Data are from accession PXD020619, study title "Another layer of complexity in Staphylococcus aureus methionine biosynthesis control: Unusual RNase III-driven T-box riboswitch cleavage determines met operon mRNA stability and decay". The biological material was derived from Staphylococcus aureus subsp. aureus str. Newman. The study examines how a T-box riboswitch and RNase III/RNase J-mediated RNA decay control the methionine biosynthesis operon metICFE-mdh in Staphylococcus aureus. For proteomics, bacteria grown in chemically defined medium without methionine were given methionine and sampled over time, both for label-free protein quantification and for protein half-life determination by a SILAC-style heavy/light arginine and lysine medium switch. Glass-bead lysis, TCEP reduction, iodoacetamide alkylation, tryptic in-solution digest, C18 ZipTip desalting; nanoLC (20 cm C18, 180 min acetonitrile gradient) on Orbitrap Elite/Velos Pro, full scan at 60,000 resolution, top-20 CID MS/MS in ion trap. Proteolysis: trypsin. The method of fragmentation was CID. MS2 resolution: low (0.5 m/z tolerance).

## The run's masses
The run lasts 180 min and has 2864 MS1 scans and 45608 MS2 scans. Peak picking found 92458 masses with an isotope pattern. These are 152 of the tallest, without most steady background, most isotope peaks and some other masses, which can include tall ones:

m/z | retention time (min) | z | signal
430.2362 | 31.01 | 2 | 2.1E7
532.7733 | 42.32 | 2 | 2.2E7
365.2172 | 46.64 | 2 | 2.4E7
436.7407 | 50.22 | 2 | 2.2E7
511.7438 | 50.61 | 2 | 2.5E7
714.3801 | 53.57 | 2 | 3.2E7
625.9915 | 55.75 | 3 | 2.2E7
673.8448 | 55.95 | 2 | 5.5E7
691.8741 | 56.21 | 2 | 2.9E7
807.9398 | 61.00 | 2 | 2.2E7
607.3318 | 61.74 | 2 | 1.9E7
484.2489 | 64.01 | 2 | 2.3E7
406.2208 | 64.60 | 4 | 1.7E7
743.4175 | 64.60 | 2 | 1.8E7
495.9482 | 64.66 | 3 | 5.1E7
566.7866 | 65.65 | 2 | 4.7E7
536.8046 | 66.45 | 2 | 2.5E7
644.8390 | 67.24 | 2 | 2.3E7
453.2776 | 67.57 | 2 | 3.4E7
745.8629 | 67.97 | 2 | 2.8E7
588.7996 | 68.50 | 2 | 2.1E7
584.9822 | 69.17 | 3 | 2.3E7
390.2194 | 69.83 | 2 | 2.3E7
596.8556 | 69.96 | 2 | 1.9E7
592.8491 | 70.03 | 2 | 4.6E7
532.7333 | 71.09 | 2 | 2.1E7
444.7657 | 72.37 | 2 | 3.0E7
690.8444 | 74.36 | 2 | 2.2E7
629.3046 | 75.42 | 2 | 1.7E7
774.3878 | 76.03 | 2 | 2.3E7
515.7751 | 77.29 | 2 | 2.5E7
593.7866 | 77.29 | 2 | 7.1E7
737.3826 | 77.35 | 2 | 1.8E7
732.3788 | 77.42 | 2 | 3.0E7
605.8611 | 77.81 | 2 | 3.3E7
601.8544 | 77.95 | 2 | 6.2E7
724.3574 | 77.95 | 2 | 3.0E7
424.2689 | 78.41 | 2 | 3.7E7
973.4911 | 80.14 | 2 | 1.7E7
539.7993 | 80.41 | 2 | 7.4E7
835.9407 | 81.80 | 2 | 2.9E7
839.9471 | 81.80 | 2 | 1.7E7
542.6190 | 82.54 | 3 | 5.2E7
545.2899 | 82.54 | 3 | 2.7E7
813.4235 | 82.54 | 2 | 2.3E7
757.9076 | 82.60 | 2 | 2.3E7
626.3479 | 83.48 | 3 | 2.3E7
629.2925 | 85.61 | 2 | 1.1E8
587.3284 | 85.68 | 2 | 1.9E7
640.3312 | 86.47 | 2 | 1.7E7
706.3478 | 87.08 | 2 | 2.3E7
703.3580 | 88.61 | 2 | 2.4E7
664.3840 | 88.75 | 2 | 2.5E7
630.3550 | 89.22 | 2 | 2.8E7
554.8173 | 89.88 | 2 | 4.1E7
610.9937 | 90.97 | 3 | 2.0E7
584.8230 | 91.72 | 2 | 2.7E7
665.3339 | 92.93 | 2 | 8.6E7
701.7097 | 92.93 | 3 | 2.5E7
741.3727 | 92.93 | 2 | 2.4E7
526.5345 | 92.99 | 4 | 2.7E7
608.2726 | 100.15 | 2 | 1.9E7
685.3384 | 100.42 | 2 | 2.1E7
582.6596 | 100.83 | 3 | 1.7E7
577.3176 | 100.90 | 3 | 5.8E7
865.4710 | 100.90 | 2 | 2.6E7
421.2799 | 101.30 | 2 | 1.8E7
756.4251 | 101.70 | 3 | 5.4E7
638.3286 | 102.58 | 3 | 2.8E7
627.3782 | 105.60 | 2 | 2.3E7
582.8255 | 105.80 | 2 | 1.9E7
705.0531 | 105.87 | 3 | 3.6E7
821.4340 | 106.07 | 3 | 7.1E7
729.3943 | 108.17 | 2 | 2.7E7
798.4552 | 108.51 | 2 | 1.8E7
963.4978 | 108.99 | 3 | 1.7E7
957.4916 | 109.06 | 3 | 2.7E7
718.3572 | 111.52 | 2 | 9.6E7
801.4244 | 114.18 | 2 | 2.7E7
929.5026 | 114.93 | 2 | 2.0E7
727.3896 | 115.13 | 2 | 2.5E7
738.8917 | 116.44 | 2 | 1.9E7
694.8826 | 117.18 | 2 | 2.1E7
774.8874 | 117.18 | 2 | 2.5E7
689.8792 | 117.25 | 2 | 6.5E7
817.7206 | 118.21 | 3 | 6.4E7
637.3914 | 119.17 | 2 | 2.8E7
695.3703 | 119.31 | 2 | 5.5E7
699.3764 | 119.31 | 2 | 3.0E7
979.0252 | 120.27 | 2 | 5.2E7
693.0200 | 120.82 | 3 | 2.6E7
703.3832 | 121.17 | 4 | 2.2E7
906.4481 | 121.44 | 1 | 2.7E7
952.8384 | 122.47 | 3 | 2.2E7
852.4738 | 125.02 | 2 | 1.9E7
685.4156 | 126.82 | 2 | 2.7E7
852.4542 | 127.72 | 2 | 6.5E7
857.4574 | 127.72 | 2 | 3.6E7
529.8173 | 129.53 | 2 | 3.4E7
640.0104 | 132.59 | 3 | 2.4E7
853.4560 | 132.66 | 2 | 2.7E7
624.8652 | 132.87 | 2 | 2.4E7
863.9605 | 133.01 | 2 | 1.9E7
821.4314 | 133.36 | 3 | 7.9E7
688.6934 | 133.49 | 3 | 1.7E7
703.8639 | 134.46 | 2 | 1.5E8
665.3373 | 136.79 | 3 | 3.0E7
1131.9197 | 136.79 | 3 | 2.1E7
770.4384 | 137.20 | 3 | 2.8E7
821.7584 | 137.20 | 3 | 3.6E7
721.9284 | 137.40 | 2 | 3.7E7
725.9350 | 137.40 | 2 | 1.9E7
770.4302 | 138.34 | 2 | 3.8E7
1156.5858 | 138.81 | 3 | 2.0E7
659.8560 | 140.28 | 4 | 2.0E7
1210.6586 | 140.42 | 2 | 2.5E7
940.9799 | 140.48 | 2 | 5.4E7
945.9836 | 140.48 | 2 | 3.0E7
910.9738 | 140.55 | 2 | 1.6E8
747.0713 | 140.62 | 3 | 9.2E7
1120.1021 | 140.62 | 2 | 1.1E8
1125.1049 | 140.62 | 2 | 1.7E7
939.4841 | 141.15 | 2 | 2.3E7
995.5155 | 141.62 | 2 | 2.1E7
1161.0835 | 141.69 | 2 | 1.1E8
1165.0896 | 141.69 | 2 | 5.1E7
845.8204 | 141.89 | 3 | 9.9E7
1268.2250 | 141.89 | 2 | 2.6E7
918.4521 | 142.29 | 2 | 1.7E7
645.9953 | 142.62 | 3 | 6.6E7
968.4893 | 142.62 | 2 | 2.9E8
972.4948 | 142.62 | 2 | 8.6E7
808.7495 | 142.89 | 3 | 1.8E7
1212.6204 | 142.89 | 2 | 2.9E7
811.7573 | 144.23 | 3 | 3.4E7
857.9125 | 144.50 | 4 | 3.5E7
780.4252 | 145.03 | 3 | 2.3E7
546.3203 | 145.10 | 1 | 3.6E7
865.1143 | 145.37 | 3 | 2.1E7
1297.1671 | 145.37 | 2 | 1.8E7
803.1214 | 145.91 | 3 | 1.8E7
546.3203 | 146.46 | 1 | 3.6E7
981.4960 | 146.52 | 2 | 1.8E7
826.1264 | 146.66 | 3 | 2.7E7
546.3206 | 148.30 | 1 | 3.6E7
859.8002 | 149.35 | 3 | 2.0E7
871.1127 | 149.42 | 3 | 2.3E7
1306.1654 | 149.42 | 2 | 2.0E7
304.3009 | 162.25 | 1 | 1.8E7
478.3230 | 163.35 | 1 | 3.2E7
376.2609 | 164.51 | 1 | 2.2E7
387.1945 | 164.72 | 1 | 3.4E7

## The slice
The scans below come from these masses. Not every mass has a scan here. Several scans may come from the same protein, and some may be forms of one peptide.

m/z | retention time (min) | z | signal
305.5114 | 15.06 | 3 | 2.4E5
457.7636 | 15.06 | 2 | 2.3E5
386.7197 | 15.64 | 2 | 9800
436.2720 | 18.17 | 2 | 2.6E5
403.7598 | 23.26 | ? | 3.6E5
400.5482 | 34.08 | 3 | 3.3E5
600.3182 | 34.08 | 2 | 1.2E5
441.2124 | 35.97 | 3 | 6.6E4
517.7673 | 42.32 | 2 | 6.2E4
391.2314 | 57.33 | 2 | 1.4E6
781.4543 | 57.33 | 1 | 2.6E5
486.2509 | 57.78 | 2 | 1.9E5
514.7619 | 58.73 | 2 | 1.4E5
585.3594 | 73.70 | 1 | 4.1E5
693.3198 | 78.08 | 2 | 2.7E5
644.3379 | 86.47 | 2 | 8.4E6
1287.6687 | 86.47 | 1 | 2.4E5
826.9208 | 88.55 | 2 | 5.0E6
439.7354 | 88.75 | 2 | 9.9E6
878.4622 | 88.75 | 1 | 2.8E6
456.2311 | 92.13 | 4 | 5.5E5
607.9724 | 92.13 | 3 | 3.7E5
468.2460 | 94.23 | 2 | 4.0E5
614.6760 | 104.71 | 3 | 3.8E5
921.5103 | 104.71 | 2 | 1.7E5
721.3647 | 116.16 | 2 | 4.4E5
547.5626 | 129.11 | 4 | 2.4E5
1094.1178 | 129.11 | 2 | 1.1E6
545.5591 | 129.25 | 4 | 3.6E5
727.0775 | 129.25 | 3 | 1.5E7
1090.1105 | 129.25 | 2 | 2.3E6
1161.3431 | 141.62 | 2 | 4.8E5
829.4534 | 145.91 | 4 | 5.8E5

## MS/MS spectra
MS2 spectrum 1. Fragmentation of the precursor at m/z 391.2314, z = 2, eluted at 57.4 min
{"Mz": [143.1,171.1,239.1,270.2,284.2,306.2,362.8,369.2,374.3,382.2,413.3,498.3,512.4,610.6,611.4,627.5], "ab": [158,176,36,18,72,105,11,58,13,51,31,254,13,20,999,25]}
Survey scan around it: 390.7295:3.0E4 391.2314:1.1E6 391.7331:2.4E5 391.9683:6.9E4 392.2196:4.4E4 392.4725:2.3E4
Assigned peaks: 611.4 y5, 498.3 y4, 171.1 b2, 143.1 a2, 306.2 y5^2+, 284.2 b3, 369.2 y3, 382.2 p-H2O^2+, 413.3 b4, 627.5 b6, 270.2 y2, 512.4 b5
Leading candidate: GLLEVDK(+8.01) (99%)

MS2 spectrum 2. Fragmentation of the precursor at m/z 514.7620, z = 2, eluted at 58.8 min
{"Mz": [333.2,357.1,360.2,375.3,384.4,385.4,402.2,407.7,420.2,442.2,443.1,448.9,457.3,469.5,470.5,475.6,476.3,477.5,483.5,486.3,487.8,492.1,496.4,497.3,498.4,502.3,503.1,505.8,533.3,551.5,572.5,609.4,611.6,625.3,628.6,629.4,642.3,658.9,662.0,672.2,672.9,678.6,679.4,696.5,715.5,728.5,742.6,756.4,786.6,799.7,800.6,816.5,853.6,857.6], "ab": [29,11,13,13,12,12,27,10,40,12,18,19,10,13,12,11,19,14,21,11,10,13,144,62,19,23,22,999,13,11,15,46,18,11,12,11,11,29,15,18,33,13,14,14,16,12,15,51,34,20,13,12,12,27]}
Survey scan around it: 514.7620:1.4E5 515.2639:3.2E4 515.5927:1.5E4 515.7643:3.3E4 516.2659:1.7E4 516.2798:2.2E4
Assigned peaks: 505.8 p-H2O^2+, 496.4 y4, 497.3 y4 13C, 756.4 y6, 609.4 y5, 420.2 b4, 333.2 y3, 402.2 b4-H2O, 857.6 y7
Leading candidate: (+57.02)-GGTFLYSAR (60%)

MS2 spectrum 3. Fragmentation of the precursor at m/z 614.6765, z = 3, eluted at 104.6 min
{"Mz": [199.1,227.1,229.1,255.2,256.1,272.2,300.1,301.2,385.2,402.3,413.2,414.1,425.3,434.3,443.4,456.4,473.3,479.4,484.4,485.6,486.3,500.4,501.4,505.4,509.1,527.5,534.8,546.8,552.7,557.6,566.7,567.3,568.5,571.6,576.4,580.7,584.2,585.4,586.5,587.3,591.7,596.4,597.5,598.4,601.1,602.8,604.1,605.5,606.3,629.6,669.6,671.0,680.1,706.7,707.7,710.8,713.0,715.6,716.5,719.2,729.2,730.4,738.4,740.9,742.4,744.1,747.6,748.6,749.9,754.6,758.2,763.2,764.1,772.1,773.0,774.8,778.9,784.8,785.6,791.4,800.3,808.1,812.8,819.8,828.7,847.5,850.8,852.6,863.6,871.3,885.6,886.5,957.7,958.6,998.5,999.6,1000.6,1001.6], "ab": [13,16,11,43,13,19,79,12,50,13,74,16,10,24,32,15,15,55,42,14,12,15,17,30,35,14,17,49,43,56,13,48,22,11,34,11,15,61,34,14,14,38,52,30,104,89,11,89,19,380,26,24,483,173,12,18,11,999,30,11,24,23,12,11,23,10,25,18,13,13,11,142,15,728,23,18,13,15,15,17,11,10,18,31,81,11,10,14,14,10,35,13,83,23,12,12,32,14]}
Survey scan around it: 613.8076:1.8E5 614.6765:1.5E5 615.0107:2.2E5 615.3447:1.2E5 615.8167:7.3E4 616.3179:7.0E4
Assigned peaks: 715.6 y13^2+, 772.1 y14^2+, 680.1 y12^2+, 629.6 y11^2+, 706.7 y13-H2O^2+, 763.2 y14-H2O^2+, 601.1 y10^2+, 957.7 y8, 828.7 y15^2+, 300.1 b3, 413.2 b4, 585.4 b6, 479.4 y8^2+, 567.3 b6-H2O, 484.4 b5, 885.6 b9, 443.4 b9^2+, 505.4 y4, 669.6 b13^2+, 747.6 y6, 958.6 y8 13C, 568.5 b6-H2O 13C, 414.1 b4 13C, 886.5 b9 13C
Leading candidate: N(+0.98)AIIATGSRPIEIPNFK (98%)

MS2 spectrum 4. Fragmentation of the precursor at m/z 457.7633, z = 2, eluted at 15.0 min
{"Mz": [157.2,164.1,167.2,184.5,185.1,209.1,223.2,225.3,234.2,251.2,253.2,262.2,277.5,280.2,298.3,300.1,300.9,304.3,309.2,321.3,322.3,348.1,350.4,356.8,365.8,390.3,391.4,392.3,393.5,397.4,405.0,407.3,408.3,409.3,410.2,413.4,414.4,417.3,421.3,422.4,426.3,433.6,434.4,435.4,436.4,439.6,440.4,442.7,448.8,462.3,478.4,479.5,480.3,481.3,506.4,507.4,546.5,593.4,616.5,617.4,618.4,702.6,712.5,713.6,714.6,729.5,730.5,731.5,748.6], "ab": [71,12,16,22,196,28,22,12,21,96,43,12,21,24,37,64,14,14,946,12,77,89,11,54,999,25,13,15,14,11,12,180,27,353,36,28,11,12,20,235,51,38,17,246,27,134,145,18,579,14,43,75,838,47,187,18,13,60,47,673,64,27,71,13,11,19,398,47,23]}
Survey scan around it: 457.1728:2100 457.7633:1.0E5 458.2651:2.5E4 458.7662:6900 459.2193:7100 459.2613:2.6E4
Assigned peaks: 365.8 y6^2+ or b7^2+, 309.2 y5^2+, 480.3 y4, 617.4 y5, 448.8 p-H2O^2+, 730.5 y6, 409.3 y3, 435.4 b4, 422.4 y7^2+, 185.1 y1 or b2, 506.4 b5, 407.3 a4, 322.3 y2, 157.2 a2, 618.4 y5 13C, 593.4 b6, 481.3 y4 13C, 731.5 y6 13C, 478.4 a5, 298.3 b3, 410.2 y3 13C, 436.4 b4 13C, 507.4 b5 13C
Leading candidate: ALLHASHR(+10.01) (99%)

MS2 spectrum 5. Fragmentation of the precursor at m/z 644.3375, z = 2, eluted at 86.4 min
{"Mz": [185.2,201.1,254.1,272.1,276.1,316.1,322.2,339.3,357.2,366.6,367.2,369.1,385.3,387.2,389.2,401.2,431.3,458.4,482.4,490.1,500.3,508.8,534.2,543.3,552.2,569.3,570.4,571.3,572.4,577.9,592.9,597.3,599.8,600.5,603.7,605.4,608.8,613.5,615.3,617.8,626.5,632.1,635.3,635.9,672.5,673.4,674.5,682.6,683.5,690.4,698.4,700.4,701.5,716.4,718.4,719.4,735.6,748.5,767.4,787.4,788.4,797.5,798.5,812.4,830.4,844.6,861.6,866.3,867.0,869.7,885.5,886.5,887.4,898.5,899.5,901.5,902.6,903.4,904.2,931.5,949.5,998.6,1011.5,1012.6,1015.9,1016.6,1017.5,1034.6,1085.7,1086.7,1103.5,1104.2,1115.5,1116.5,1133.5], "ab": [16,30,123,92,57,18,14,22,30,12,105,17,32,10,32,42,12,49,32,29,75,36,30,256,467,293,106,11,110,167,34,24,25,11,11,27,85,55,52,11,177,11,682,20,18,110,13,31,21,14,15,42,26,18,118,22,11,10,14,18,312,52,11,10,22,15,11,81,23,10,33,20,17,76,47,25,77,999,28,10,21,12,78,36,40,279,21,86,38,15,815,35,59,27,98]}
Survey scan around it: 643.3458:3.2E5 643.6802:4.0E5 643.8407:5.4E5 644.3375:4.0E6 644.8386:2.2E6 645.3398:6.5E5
Assigned peaks: 903.4 y8, 1103.5 y10, 635.3 p-H2O^2+, 552.2 y10^2+, 788.4 y7, 1016.6 y9, 543.3 y10-H2O^2+, 254.1 b3-H2O or y2, 673.4 y6, 572.4 y5, 367.2 b4-H2O, 1133.5 b11, 272.1 b3, 1034.6 b10, 608.8 y11^2+, 500.3 b5, 1115.5 b11-H2O, 615.3 b6, 458.4 y4, 401.2 y3, 508.8 y9^2+, 885.5 y8-H2O, 482.4 b5-H2O, 385.3 b4, 357.2 a4, 597.3 b6-H2O, 830.4 b8, 716.4 b7, 674.5 y6 13C
Leading candidate: ALSLDDTNGFVK(+8.01) (99%)

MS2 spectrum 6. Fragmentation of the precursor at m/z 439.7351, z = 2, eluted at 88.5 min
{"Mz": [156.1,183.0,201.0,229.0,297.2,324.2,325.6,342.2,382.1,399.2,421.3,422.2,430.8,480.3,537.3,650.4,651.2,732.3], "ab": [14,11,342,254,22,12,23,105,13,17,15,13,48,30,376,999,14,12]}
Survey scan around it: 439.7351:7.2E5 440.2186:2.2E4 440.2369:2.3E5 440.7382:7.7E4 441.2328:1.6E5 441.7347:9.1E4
Assigned peaks: 650.4 y6, 537.3 y5, 201.0 a2, 229.0 b2, 342.2 b3, 430.8 p-H2O^2+, 480.3 y4, 325.6 y6^2+, 399.2 b4, 651.2 y6 13C, 732.3 b7
Leading candidate: DILGGFEK (99%)

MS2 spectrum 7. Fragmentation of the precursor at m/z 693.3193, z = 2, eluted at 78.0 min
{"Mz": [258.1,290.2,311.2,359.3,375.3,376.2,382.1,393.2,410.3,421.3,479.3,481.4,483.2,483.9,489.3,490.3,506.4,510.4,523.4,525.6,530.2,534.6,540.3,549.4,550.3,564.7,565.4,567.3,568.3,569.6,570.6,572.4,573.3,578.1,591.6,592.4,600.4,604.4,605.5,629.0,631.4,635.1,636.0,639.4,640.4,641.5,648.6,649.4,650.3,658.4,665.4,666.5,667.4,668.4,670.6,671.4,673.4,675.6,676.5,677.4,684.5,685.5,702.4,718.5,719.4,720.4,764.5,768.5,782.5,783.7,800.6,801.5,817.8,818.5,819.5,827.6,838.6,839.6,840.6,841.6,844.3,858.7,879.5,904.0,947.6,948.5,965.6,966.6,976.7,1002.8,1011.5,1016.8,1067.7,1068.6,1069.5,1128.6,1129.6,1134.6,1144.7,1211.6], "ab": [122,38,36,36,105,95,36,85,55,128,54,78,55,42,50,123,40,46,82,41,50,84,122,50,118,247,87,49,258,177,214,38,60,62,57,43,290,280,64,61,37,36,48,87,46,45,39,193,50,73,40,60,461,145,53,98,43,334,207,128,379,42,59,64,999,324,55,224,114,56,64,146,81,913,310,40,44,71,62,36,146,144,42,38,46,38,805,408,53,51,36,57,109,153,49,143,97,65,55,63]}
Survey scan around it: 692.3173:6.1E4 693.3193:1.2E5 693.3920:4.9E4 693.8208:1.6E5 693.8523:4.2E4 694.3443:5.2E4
Assigned peaks: 719.4 y6, 818.5 y7, 965.6 y8, 667.4 b6, 966.6 y8 13C, 684.5 p-H2O^2+, 720.4 y6 13C, 819.5 y7 13C, 600.4 y10^2+, 604.4 y5, 568.3 b5, 649.4 b6-H2O, 801.5 y7-NH3, 668.4 b6 13C, 1128.6 y9, 421.3 b4, 490.3 y4, 258.1 b3, 540.3 a5, 550.3 b5-H2O, 782.5 b7, 375.3 y3, 1129.6 y9 13C, 639.4 a6, 393.2 a4, 800.6 y7-H2O, 605.5 y5 13C, 1211.6 b11, 702.4 y6-NH3, 783.7 b7 13C, 650.3 b6-H2O 13C, 947.6 y8-H2O, 879.5 b8-NH3, 1011.5 b9
Leading candidate: GEAYFVDNN(+0.98)SLR (70%); or GEAYFVDN(+0.98)NSLR (25%)

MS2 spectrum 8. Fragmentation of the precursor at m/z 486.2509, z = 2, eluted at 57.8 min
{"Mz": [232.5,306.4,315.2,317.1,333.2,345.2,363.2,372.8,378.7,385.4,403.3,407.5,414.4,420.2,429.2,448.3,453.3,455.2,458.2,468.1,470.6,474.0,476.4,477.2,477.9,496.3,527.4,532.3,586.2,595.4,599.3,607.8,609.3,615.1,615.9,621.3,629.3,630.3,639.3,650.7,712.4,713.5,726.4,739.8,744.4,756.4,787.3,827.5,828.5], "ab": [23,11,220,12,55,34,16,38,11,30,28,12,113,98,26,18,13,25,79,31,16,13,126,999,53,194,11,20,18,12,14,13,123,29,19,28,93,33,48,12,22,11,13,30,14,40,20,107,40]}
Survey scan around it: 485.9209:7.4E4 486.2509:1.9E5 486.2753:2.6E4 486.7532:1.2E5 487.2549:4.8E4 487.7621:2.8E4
Assigned peaks: 477.2 p-H2O^2+, 315.2 y3-H2O, 496.3 y4, 476.4 b5, 609.3 y5, 420.2 y7-H2O^2+, 458.2 b5-H2O, 333.2 y3, 639.3 b6, 756.4 y6, 345.2 b4-H2O, 621.3 b6-H2O, 429.2 y7^2+
Leading candidate: GGTFLYSAR (99%)

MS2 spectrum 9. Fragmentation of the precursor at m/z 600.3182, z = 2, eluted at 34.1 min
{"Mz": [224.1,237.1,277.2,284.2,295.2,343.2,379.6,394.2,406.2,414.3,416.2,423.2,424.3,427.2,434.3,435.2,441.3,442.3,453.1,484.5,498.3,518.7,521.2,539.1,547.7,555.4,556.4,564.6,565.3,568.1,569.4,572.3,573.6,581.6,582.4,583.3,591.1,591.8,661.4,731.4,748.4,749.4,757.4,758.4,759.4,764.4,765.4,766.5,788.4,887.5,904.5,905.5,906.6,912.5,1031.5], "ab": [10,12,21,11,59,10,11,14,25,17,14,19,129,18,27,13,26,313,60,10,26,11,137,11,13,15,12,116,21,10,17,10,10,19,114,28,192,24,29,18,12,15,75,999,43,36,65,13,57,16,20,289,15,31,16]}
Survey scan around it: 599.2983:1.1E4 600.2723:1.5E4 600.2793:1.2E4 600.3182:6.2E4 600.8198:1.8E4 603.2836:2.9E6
Assigned peaks: 758.4 y7, 442.3 b4, 905.5 y8, 591.1 p-H2O^2+, 521.2 y9^2+ or b5-H2O, 424.3 b4-H2O, 564.6 y10^2+, 453.1 y8^2+, 295.2 b3, 759.4 y7 13C, 661.4 y6, 498.3 y5, 277.2 b3-H2O, 906.6 y8 13C
Leading candidate: ASK(+8.01)FPYAANGR(+10.01) (99%)

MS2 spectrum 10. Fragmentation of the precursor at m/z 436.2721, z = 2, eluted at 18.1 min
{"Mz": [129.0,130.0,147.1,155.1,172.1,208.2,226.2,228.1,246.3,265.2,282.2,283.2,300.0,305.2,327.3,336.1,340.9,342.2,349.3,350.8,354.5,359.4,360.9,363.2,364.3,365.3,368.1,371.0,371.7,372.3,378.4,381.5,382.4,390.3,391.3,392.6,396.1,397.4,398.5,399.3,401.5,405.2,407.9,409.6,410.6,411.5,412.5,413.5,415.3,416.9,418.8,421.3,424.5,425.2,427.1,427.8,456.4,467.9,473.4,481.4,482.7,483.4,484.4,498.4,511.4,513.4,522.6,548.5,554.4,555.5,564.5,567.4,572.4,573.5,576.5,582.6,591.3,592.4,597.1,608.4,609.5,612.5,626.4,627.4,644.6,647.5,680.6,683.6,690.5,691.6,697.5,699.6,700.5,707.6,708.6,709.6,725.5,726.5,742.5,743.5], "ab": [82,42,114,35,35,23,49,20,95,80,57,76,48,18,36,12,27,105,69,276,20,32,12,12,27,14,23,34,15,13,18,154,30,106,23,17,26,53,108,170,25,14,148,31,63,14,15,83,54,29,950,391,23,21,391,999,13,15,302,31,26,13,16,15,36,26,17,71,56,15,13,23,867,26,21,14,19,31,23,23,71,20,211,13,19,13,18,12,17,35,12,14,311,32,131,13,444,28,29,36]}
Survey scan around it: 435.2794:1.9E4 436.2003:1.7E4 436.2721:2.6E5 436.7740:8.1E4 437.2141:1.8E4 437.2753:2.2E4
Assigned peaks: 572.4 y5, 725.5 b7, 427.1 p-H2O^2+, 700.5 y6, 473.4 y4, 350.8 y6^2+, 626.4 b6, 399.3 b4, 407.9 y7^2+, 147.1 y1, 342.2 y3-NH3, 246.3 y2, 283.2 b3-NH3, 609.5 b6-NH3, 282.2 b3-H2O, 155.1 b2-NH3, 172.1 b2, 359.4 y3, 726.5 b7 13C, 513.4 b5, 573.5 y5 13C, 608.4 b6-H2O, 627.4 b6 13C
Leading candidate: GNKVNIVK (99%)

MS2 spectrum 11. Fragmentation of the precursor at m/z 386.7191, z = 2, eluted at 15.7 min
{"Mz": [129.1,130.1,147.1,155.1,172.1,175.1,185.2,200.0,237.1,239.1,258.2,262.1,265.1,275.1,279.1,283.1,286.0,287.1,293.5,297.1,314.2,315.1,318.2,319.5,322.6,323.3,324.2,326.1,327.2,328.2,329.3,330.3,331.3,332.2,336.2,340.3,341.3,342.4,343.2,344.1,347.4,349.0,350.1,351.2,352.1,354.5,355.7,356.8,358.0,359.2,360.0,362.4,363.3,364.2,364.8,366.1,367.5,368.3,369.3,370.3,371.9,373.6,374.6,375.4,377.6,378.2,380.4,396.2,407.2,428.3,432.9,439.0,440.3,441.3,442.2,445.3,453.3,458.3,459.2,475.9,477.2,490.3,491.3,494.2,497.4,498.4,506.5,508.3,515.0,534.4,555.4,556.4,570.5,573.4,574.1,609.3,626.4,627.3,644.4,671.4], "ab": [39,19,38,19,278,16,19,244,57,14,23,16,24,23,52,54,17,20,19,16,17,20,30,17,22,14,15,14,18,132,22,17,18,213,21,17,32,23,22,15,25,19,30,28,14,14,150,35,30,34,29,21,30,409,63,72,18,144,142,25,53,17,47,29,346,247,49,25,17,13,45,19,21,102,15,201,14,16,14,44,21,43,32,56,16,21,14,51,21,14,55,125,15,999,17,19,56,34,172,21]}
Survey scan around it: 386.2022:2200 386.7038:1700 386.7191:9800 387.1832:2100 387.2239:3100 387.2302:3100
Assigned peaks: 573.4 y5, 377.6 p-H2O^2+, 172.1 a2, 200.0 b2, 332.2 y3, 445.3 y4, 644.4 y6, 328.2 b3, 556.4 y5-NH3, 441.3 b4, 626.4 b6, 147.1 y1, 258.2 y2-NH3, 275.1 y2, 442.2 b4 13C
Leading candidate: (+57.02)-AAQLGQK (85%)

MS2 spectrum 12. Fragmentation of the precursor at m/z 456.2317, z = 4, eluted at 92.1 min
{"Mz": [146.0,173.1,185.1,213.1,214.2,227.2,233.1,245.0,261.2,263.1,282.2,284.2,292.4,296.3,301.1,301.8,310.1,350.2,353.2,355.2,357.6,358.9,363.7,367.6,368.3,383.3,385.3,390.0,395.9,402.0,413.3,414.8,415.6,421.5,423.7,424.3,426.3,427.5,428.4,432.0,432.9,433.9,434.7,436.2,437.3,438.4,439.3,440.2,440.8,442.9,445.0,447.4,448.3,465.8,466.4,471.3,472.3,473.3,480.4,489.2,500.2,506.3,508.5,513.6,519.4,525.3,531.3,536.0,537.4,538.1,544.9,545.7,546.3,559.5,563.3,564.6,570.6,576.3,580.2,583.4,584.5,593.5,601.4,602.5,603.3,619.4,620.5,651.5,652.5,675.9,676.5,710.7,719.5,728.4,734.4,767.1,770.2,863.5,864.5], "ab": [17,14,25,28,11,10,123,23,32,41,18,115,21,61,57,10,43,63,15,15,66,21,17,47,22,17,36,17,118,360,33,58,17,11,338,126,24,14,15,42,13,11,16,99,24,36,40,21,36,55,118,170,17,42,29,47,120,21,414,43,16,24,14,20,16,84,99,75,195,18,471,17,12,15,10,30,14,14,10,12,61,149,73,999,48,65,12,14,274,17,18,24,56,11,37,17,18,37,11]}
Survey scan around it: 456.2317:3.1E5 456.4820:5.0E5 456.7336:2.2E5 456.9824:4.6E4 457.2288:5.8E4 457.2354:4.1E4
Assigned peaks: 602.5 y10^2+, 544.9 y9^2+, 480.4 y8^2+, 402.0 y10^3+, 423.7 y7^2+ or b8-H2O^2+, 537.4 y14^3+, 593.5 y10-H2O^2+, 472.3 b5, 284.2 y2 or b3, 601.4 b6-H2O, 619.4 b6, 584.5 y5, 719.5 y12^2+, 734.4 b7, 863.5 b8, 385.3 b4, 213.1 b2, 473.3 b5 13C, 620.5 b6 13C, 864.5 b8 13C
Leading candidate: IVATSFDEIFDGKDHK (99%)

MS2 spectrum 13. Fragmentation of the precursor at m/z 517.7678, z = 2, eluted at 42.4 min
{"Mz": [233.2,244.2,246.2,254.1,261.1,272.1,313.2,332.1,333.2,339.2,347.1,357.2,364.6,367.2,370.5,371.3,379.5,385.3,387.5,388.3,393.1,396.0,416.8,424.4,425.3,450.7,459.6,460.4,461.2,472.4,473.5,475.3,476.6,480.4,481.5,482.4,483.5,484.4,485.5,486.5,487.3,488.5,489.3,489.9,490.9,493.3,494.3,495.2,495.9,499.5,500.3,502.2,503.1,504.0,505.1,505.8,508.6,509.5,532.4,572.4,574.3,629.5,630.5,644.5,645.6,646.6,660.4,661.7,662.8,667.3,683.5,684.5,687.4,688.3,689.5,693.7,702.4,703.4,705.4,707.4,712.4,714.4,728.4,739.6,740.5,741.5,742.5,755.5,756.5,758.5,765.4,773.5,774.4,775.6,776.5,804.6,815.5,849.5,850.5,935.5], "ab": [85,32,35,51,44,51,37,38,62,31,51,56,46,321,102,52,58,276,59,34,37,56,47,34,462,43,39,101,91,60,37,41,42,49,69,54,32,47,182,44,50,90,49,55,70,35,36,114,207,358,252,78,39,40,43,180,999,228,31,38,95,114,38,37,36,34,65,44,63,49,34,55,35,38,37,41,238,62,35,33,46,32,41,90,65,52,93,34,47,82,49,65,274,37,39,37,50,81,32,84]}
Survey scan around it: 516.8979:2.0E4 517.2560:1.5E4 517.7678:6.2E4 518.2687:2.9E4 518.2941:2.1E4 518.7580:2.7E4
Assigned peaks: 508.6 p-H2O^2+, 702.4 y7 or b7, 574.3 y5, 461.2 y4 or b5
Leading candidate: MSNAGIKGEK (75%)

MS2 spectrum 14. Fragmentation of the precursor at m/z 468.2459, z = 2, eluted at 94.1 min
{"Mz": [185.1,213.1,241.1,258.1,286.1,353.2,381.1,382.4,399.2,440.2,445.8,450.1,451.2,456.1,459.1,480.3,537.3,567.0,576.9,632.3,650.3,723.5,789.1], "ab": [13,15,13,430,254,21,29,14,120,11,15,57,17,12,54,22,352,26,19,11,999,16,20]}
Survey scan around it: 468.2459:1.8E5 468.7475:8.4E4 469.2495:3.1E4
Against scan 6, this peptide measures about 57.02 Da heavier. Shared peaks include scan 6's y4, y5 and y6. Shifted by that mass: scan 6's b2 to 286.1, b3 to 399.2.
Assigned peaks: 650.3 y6, 258.1 a2, 537.3 y5, 286.1 b2, 399.2 b3, 459.1 p-H2O^2+, 381.1 b3-H2O, 480.3 y4
Leading candidate: (+57.02)-DILGGFEK (80%); or D(+57.02)ILGGFEK (5%)

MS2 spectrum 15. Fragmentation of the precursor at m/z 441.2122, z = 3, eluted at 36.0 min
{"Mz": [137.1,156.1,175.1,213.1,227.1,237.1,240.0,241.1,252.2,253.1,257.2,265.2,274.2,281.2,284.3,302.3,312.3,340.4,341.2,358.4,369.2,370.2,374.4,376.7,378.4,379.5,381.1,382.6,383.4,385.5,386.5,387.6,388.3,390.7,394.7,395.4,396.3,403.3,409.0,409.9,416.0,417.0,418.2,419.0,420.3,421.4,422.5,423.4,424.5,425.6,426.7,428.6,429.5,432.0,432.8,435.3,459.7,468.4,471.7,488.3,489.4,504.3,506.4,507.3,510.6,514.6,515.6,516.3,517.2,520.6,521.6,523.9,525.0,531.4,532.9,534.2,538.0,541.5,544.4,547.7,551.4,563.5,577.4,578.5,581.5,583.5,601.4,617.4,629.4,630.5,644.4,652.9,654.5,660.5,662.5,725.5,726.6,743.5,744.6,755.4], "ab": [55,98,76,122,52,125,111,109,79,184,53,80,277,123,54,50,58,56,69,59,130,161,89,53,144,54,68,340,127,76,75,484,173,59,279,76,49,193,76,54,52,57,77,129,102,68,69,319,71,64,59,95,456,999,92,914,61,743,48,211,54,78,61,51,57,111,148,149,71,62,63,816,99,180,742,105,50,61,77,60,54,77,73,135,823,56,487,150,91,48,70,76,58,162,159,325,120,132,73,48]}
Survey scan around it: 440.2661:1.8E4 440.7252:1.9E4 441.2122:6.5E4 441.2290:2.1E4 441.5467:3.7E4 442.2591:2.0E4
Assigned peaks: 435.3 p-H2O^3+, 581.5 y9^2+, 468.4 y7^2+, 532.9 y8^2+, 274.2 y2, 403.3 y3, 531.4 y4, 660.5 y5, 662.5 b5, 369.2 b3-H2O
Leading candidate: C(+57.02)PEFKEQEVR (99%)

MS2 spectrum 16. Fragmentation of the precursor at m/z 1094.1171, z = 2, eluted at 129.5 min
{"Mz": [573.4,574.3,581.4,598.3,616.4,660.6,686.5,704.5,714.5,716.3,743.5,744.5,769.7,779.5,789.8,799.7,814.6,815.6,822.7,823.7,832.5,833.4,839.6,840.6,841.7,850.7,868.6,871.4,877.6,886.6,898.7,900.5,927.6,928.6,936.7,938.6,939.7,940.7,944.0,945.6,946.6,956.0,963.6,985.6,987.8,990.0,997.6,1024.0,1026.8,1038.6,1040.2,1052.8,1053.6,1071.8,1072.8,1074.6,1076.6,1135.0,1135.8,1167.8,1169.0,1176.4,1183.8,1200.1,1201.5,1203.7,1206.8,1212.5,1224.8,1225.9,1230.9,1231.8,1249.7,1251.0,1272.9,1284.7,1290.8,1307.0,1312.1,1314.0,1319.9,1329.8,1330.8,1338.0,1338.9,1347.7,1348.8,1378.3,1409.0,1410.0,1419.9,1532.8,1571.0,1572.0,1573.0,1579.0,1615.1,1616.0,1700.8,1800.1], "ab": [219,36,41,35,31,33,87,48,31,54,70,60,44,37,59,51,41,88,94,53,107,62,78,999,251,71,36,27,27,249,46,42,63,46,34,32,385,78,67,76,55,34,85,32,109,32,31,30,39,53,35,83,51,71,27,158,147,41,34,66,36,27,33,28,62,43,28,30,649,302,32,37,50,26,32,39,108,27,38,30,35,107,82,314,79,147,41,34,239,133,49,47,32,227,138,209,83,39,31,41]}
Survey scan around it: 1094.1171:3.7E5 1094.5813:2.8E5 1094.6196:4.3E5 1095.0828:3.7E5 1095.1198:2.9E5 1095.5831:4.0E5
Assigned peaks: 840.6 y8, 1224.8 y12, 939.7 y9, 1338.0 y13, 1225.9 y12 13C, 841.7 y8 13C, 1409.0 y14, 1572.0 y15, 573.4 y5, 1347.7 b13, 1573.0 y15 13C, 1410.0 y14 13C, 832.5 b8-H2O, 1329.8 b13-H2O, 822.7 y8-H2O or a8, 686.5 y6, 963.6 b9, 1052.8 y10, 1615.1 b16, 1338.9 y13 13C, 940.7 y9 13C, 945.6 b9-H2O, 850.7 b8, 743.5 y7, 1167.8 y11, 1348.8 b13 13C, 1616.0 b16 13C, 1231.8 b12-NH3, 779.5 b7, 574.3 y5 13C, 1169.0 y11 13C, 598.3 b6-H2O, 1230.9 b12-H2O, 616.4 b6, 1206.8 y12-H2O
Leading candidate: TSISNIYAIGDIVPGLPLAHK(+8.01) (99%)

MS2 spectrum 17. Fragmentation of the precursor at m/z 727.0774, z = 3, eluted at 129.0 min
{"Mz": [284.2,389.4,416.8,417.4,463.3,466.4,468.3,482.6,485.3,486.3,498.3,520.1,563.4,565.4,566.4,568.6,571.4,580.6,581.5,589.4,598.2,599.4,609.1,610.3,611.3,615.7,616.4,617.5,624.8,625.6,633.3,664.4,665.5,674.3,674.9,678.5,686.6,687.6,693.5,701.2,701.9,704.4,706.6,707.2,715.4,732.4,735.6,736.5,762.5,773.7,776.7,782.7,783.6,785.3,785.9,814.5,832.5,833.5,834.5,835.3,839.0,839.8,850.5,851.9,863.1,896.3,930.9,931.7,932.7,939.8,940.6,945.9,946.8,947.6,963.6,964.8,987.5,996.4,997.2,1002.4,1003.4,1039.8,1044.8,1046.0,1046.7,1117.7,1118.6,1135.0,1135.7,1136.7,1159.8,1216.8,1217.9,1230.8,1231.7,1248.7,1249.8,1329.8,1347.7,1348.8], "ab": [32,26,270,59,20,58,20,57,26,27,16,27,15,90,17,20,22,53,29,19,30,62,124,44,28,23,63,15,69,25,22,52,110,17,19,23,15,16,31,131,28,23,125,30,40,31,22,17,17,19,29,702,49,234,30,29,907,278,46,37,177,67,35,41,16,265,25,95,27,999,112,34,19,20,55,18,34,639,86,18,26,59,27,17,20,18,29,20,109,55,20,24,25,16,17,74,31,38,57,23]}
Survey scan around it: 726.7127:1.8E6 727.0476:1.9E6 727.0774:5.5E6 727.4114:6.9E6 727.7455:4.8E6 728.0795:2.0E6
Compared with scan 16, this peptide measures about 8.01 Da lighter. Recurring here: that scan's b6, b8, b9 and b13. Shifted by that mass: that scan's y5 to 565.4, y6 to 678.5, y7 to 735.6, y8 to 832.5, y9 to 931.7.
Assigned peaks: 939.8 y18^2+, 832.5 y8, 782.7 y15^2+, 996.4 y19^2+, 833.5 y8 13C, 416.8 y8^2+, 896.3 y17^2+, 839.0 y16^2+, 701.2 y14^2+, 609.1 y12^2+, 665.5 y13^2+ or b13-H2O^2+, 1135.7 b11, 931.7 y9, 565.4 y5, 1248.7 b12, 624.8 b12^2+, 616.4 b6, 1347.7 b13, 1136.7 b11 13C, 963.6 b9, 1329.8 y13, 850.5 b8, 1249.8 b12 13C, 1118.6 b11-NH3, 932.7 y9 13C, 486.3 b5-NH3, 1044.8 y10, 485.3 b5-H2O, 389.4 b4, 1216.8 y12, 678.5 y6, 1348.8 b13 13C, 735.6 y7, 566.4 y5 13C, 1046.0 y10 13C, 617.5 b6 13C
Leading candidate: TSISNIYAIGDIVPGLPLAHK (99%)

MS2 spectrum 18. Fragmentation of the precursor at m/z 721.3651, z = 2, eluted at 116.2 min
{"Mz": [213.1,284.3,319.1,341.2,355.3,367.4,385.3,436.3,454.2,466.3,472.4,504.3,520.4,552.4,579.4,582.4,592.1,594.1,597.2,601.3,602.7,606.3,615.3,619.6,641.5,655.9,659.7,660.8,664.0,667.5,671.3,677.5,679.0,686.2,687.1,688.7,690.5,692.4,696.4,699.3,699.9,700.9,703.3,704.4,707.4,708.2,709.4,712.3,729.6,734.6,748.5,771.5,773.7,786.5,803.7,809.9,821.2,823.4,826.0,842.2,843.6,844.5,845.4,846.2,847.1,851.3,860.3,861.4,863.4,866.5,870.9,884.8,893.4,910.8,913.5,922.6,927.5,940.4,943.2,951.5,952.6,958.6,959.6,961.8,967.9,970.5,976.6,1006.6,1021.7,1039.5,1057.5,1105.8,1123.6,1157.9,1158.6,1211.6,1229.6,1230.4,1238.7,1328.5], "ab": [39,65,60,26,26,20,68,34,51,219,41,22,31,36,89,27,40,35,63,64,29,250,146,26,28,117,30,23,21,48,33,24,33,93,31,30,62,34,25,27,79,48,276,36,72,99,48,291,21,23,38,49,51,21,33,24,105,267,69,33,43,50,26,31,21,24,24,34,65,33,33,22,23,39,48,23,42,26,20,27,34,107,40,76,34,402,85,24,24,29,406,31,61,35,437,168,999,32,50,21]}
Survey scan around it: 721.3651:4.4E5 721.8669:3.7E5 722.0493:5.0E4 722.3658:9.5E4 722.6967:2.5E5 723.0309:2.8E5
Against scan 12, this peptide measures about 380.18 Da lighter. Shared peaks include that scan's b2, b4, b5 and b8.
Assigned peaks: 1229.6 y11, 1158.6 y10, 1057.5 y9, 970.5 y8, 712.3 p-H2O^2+, 823.4 y7, 606.3 y11-H2O^2+, 466.3 y4, 1211.6 y11-H2O, 615.3 y11^2+, 655.9 y12-H2O^2+, 958.6 b9-H2O, 708.2 y6, 579.4 y5, 976.6 b9, 385.3 b4, 284.3 b3, 863.4 b8, 601.3 b6-H2O, 1123.6 b10, 319.1 y3, 454.2 b5-H2O, 1238.7 b11, 709.4 y6 13C, 472.4 b5, 959.6 b9-H2O 13C, 213.1 b2, 1039.5 y9-H2O
Leading candidate: IVATSFDEIFDGK (99%)

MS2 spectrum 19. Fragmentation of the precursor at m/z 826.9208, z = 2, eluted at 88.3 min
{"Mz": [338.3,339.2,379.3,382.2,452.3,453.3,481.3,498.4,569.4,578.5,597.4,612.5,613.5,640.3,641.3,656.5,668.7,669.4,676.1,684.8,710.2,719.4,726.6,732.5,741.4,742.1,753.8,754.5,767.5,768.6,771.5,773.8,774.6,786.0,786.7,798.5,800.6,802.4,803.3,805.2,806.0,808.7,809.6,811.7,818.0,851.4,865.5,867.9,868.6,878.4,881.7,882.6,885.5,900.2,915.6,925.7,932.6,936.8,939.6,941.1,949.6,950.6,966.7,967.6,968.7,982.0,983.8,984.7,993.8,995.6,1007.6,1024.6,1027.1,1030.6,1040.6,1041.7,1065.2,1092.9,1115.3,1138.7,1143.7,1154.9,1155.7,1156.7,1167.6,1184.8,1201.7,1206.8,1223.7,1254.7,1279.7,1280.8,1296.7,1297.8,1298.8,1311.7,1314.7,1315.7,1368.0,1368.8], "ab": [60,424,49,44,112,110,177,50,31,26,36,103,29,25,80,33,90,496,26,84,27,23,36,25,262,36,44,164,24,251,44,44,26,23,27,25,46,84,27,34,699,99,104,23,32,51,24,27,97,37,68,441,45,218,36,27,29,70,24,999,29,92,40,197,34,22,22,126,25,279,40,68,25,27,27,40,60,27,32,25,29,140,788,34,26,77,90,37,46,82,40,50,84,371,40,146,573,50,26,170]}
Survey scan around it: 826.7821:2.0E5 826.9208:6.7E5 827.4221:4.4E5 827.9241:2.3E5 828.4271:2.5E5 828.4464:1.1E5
Assigned peaks: 1155.7 y10, 1314.7 b13, 669.4 y6, 882.6 y8, 339.2 y3, 995.6 y9, 741.4 y14^2+, 768.6 y7, 967.6 b10-NH3, 481.3 b6-NH3, 1368.8 y13, 754.5 b8-NH3, 1311.7 y12, 984.7 b10, 452.3 y4, 612.5 y5, 1201.7 b12, 1296.7 b13-H2O, 684.8 y13^2+, 1254.7 y11, 641.3 b7-NH3, 1024.6 b11-NH3, 1315.7 b13 13C, 498.4 b6, 885.5 b9, 771.5 b8, 382.2 b5-NH3, 966.7 b10-H2O, 1041.7 b11, 968.7 b10-NH3 13C, 1156.7 y10 13C, 613.5 y5 13C, 1138.7 y10-NH3, 640.3 b7-H2O, 865.5 y8-NH3
Leading candidate: GNLGGVC(+57.02)LNVGC(+57.02)IPSK(+8.01) (99%)

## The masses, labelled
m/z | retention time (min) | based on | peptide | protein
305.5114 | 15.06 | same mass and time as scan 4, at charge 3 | ALLHASHR(+10.01) | pdhD
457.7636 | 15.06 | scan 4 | ALLHASHR(+10.01) | pdhD
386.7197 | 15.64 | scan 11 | (+57.02)-AAQLGQK | pdhD
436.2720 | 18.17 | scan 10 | GNKVNIVK | pdhD
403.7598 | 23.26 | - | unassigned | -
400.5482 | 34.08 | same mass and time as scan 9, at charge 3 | ASK(+8.01)FPYAANGR(+10.01) | pdhD
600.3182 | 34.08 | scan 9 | ASK(+8.01)FPYAANGR(+10.01) | pdhD
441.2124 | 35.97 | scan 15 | C(+57.02)PEFKEQEVR | pfkA
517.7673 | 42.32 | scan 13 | MSNAGIKGEK (uncertain) | lysostaphin (A0A7X3F8K7), if the peptide is right
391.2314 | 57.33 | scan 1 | GLLEVDK(+8.01) | pdhD
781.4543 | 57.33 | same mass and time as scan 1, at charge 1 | GLLEVDK(+8.01) | pdhD
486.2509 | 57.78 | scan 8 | GGTFLYSAR | pfkA
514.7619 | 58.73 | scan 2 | (+57.02)-GGTFLYSAR (uncertain) | pfkA, if the peptide is right
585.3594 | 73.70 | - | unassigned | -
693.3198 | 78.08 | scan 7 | GEAYFVDNN(+0.98)SLR (site uncertain) | pdhD
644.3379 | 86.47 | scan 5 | ALSLDDTNGFVK(+8.01) | pdhD
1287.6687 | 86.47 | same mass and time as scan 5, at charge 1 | ALSLDDTNGFVK(+8.01) | pdhD
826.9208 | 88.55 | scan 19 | GNLGGVC(+57.02)LNVGC(+57.02)IPSK(+8.01) | pdhD
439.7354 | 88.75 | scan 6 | DILGGFEK | pdhD
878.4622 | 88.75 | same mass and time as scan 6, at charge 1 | DILGGFEK | pdhD
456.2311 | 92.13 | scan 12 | IVATSFDEIFDGKDHK | pfkA
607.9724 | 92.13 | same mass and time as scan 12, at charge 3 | IVATSFDEIFDGKDHK | pfkA
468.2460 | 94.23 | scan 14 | (+57.02)-DILGGFEK (site uncertain) | pdhD
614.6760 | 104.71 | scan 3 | N(+0.98)AIIATGSRPIEIPNFK | pdhD
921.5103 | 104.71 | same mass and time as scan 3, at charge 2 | N(+0.98)AIIATGSRPIEIPNFK | pdhD
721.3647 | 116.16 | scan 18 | IVATSFDEIFDGK | pfkA
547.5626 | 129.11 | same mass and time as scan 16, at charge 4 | TSISNIYAIGDIVPGLPLAHK(+8.01) | pdhD
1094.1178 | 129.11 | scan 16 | TSISNIYAIGDIVPGLPLAHK(+8.01) | pdhD
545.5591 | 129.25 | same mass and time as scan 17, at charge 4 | TSISNIYAIGDIVPGLPLAHK | pdhD
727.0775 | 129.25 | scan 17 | TSISNIYAIGDIVPGLPLAHK | pdhD
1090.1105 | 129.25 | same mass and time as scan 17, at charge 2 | TSISNIYAIGDIVPGLPLAHK | pdhD
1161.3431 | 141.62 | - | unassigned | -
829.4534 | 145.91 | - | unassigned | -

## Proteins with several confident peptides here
- Scans 1, 3, 4, 5, 6, 7, 9, 10, 11, 14, 16, 17 and 19: 11 peptides of Dihydrolipoyl dehydrogenase (pdhD, P0A0E8). These scans cover residues 28-34, 41-64, 109-128, 142-158, 210-217, 294-300, 304-324 and 377-399 of its 468 residues.
- Scans 8, 12, 15 and 18: 4 peptides of ATP-dependent 6-phosphofructokinase (pfkA, A6QHN3). These scans cover residues 64-82 and 293-308 of its 322 residues. Scan 2 may belong here too.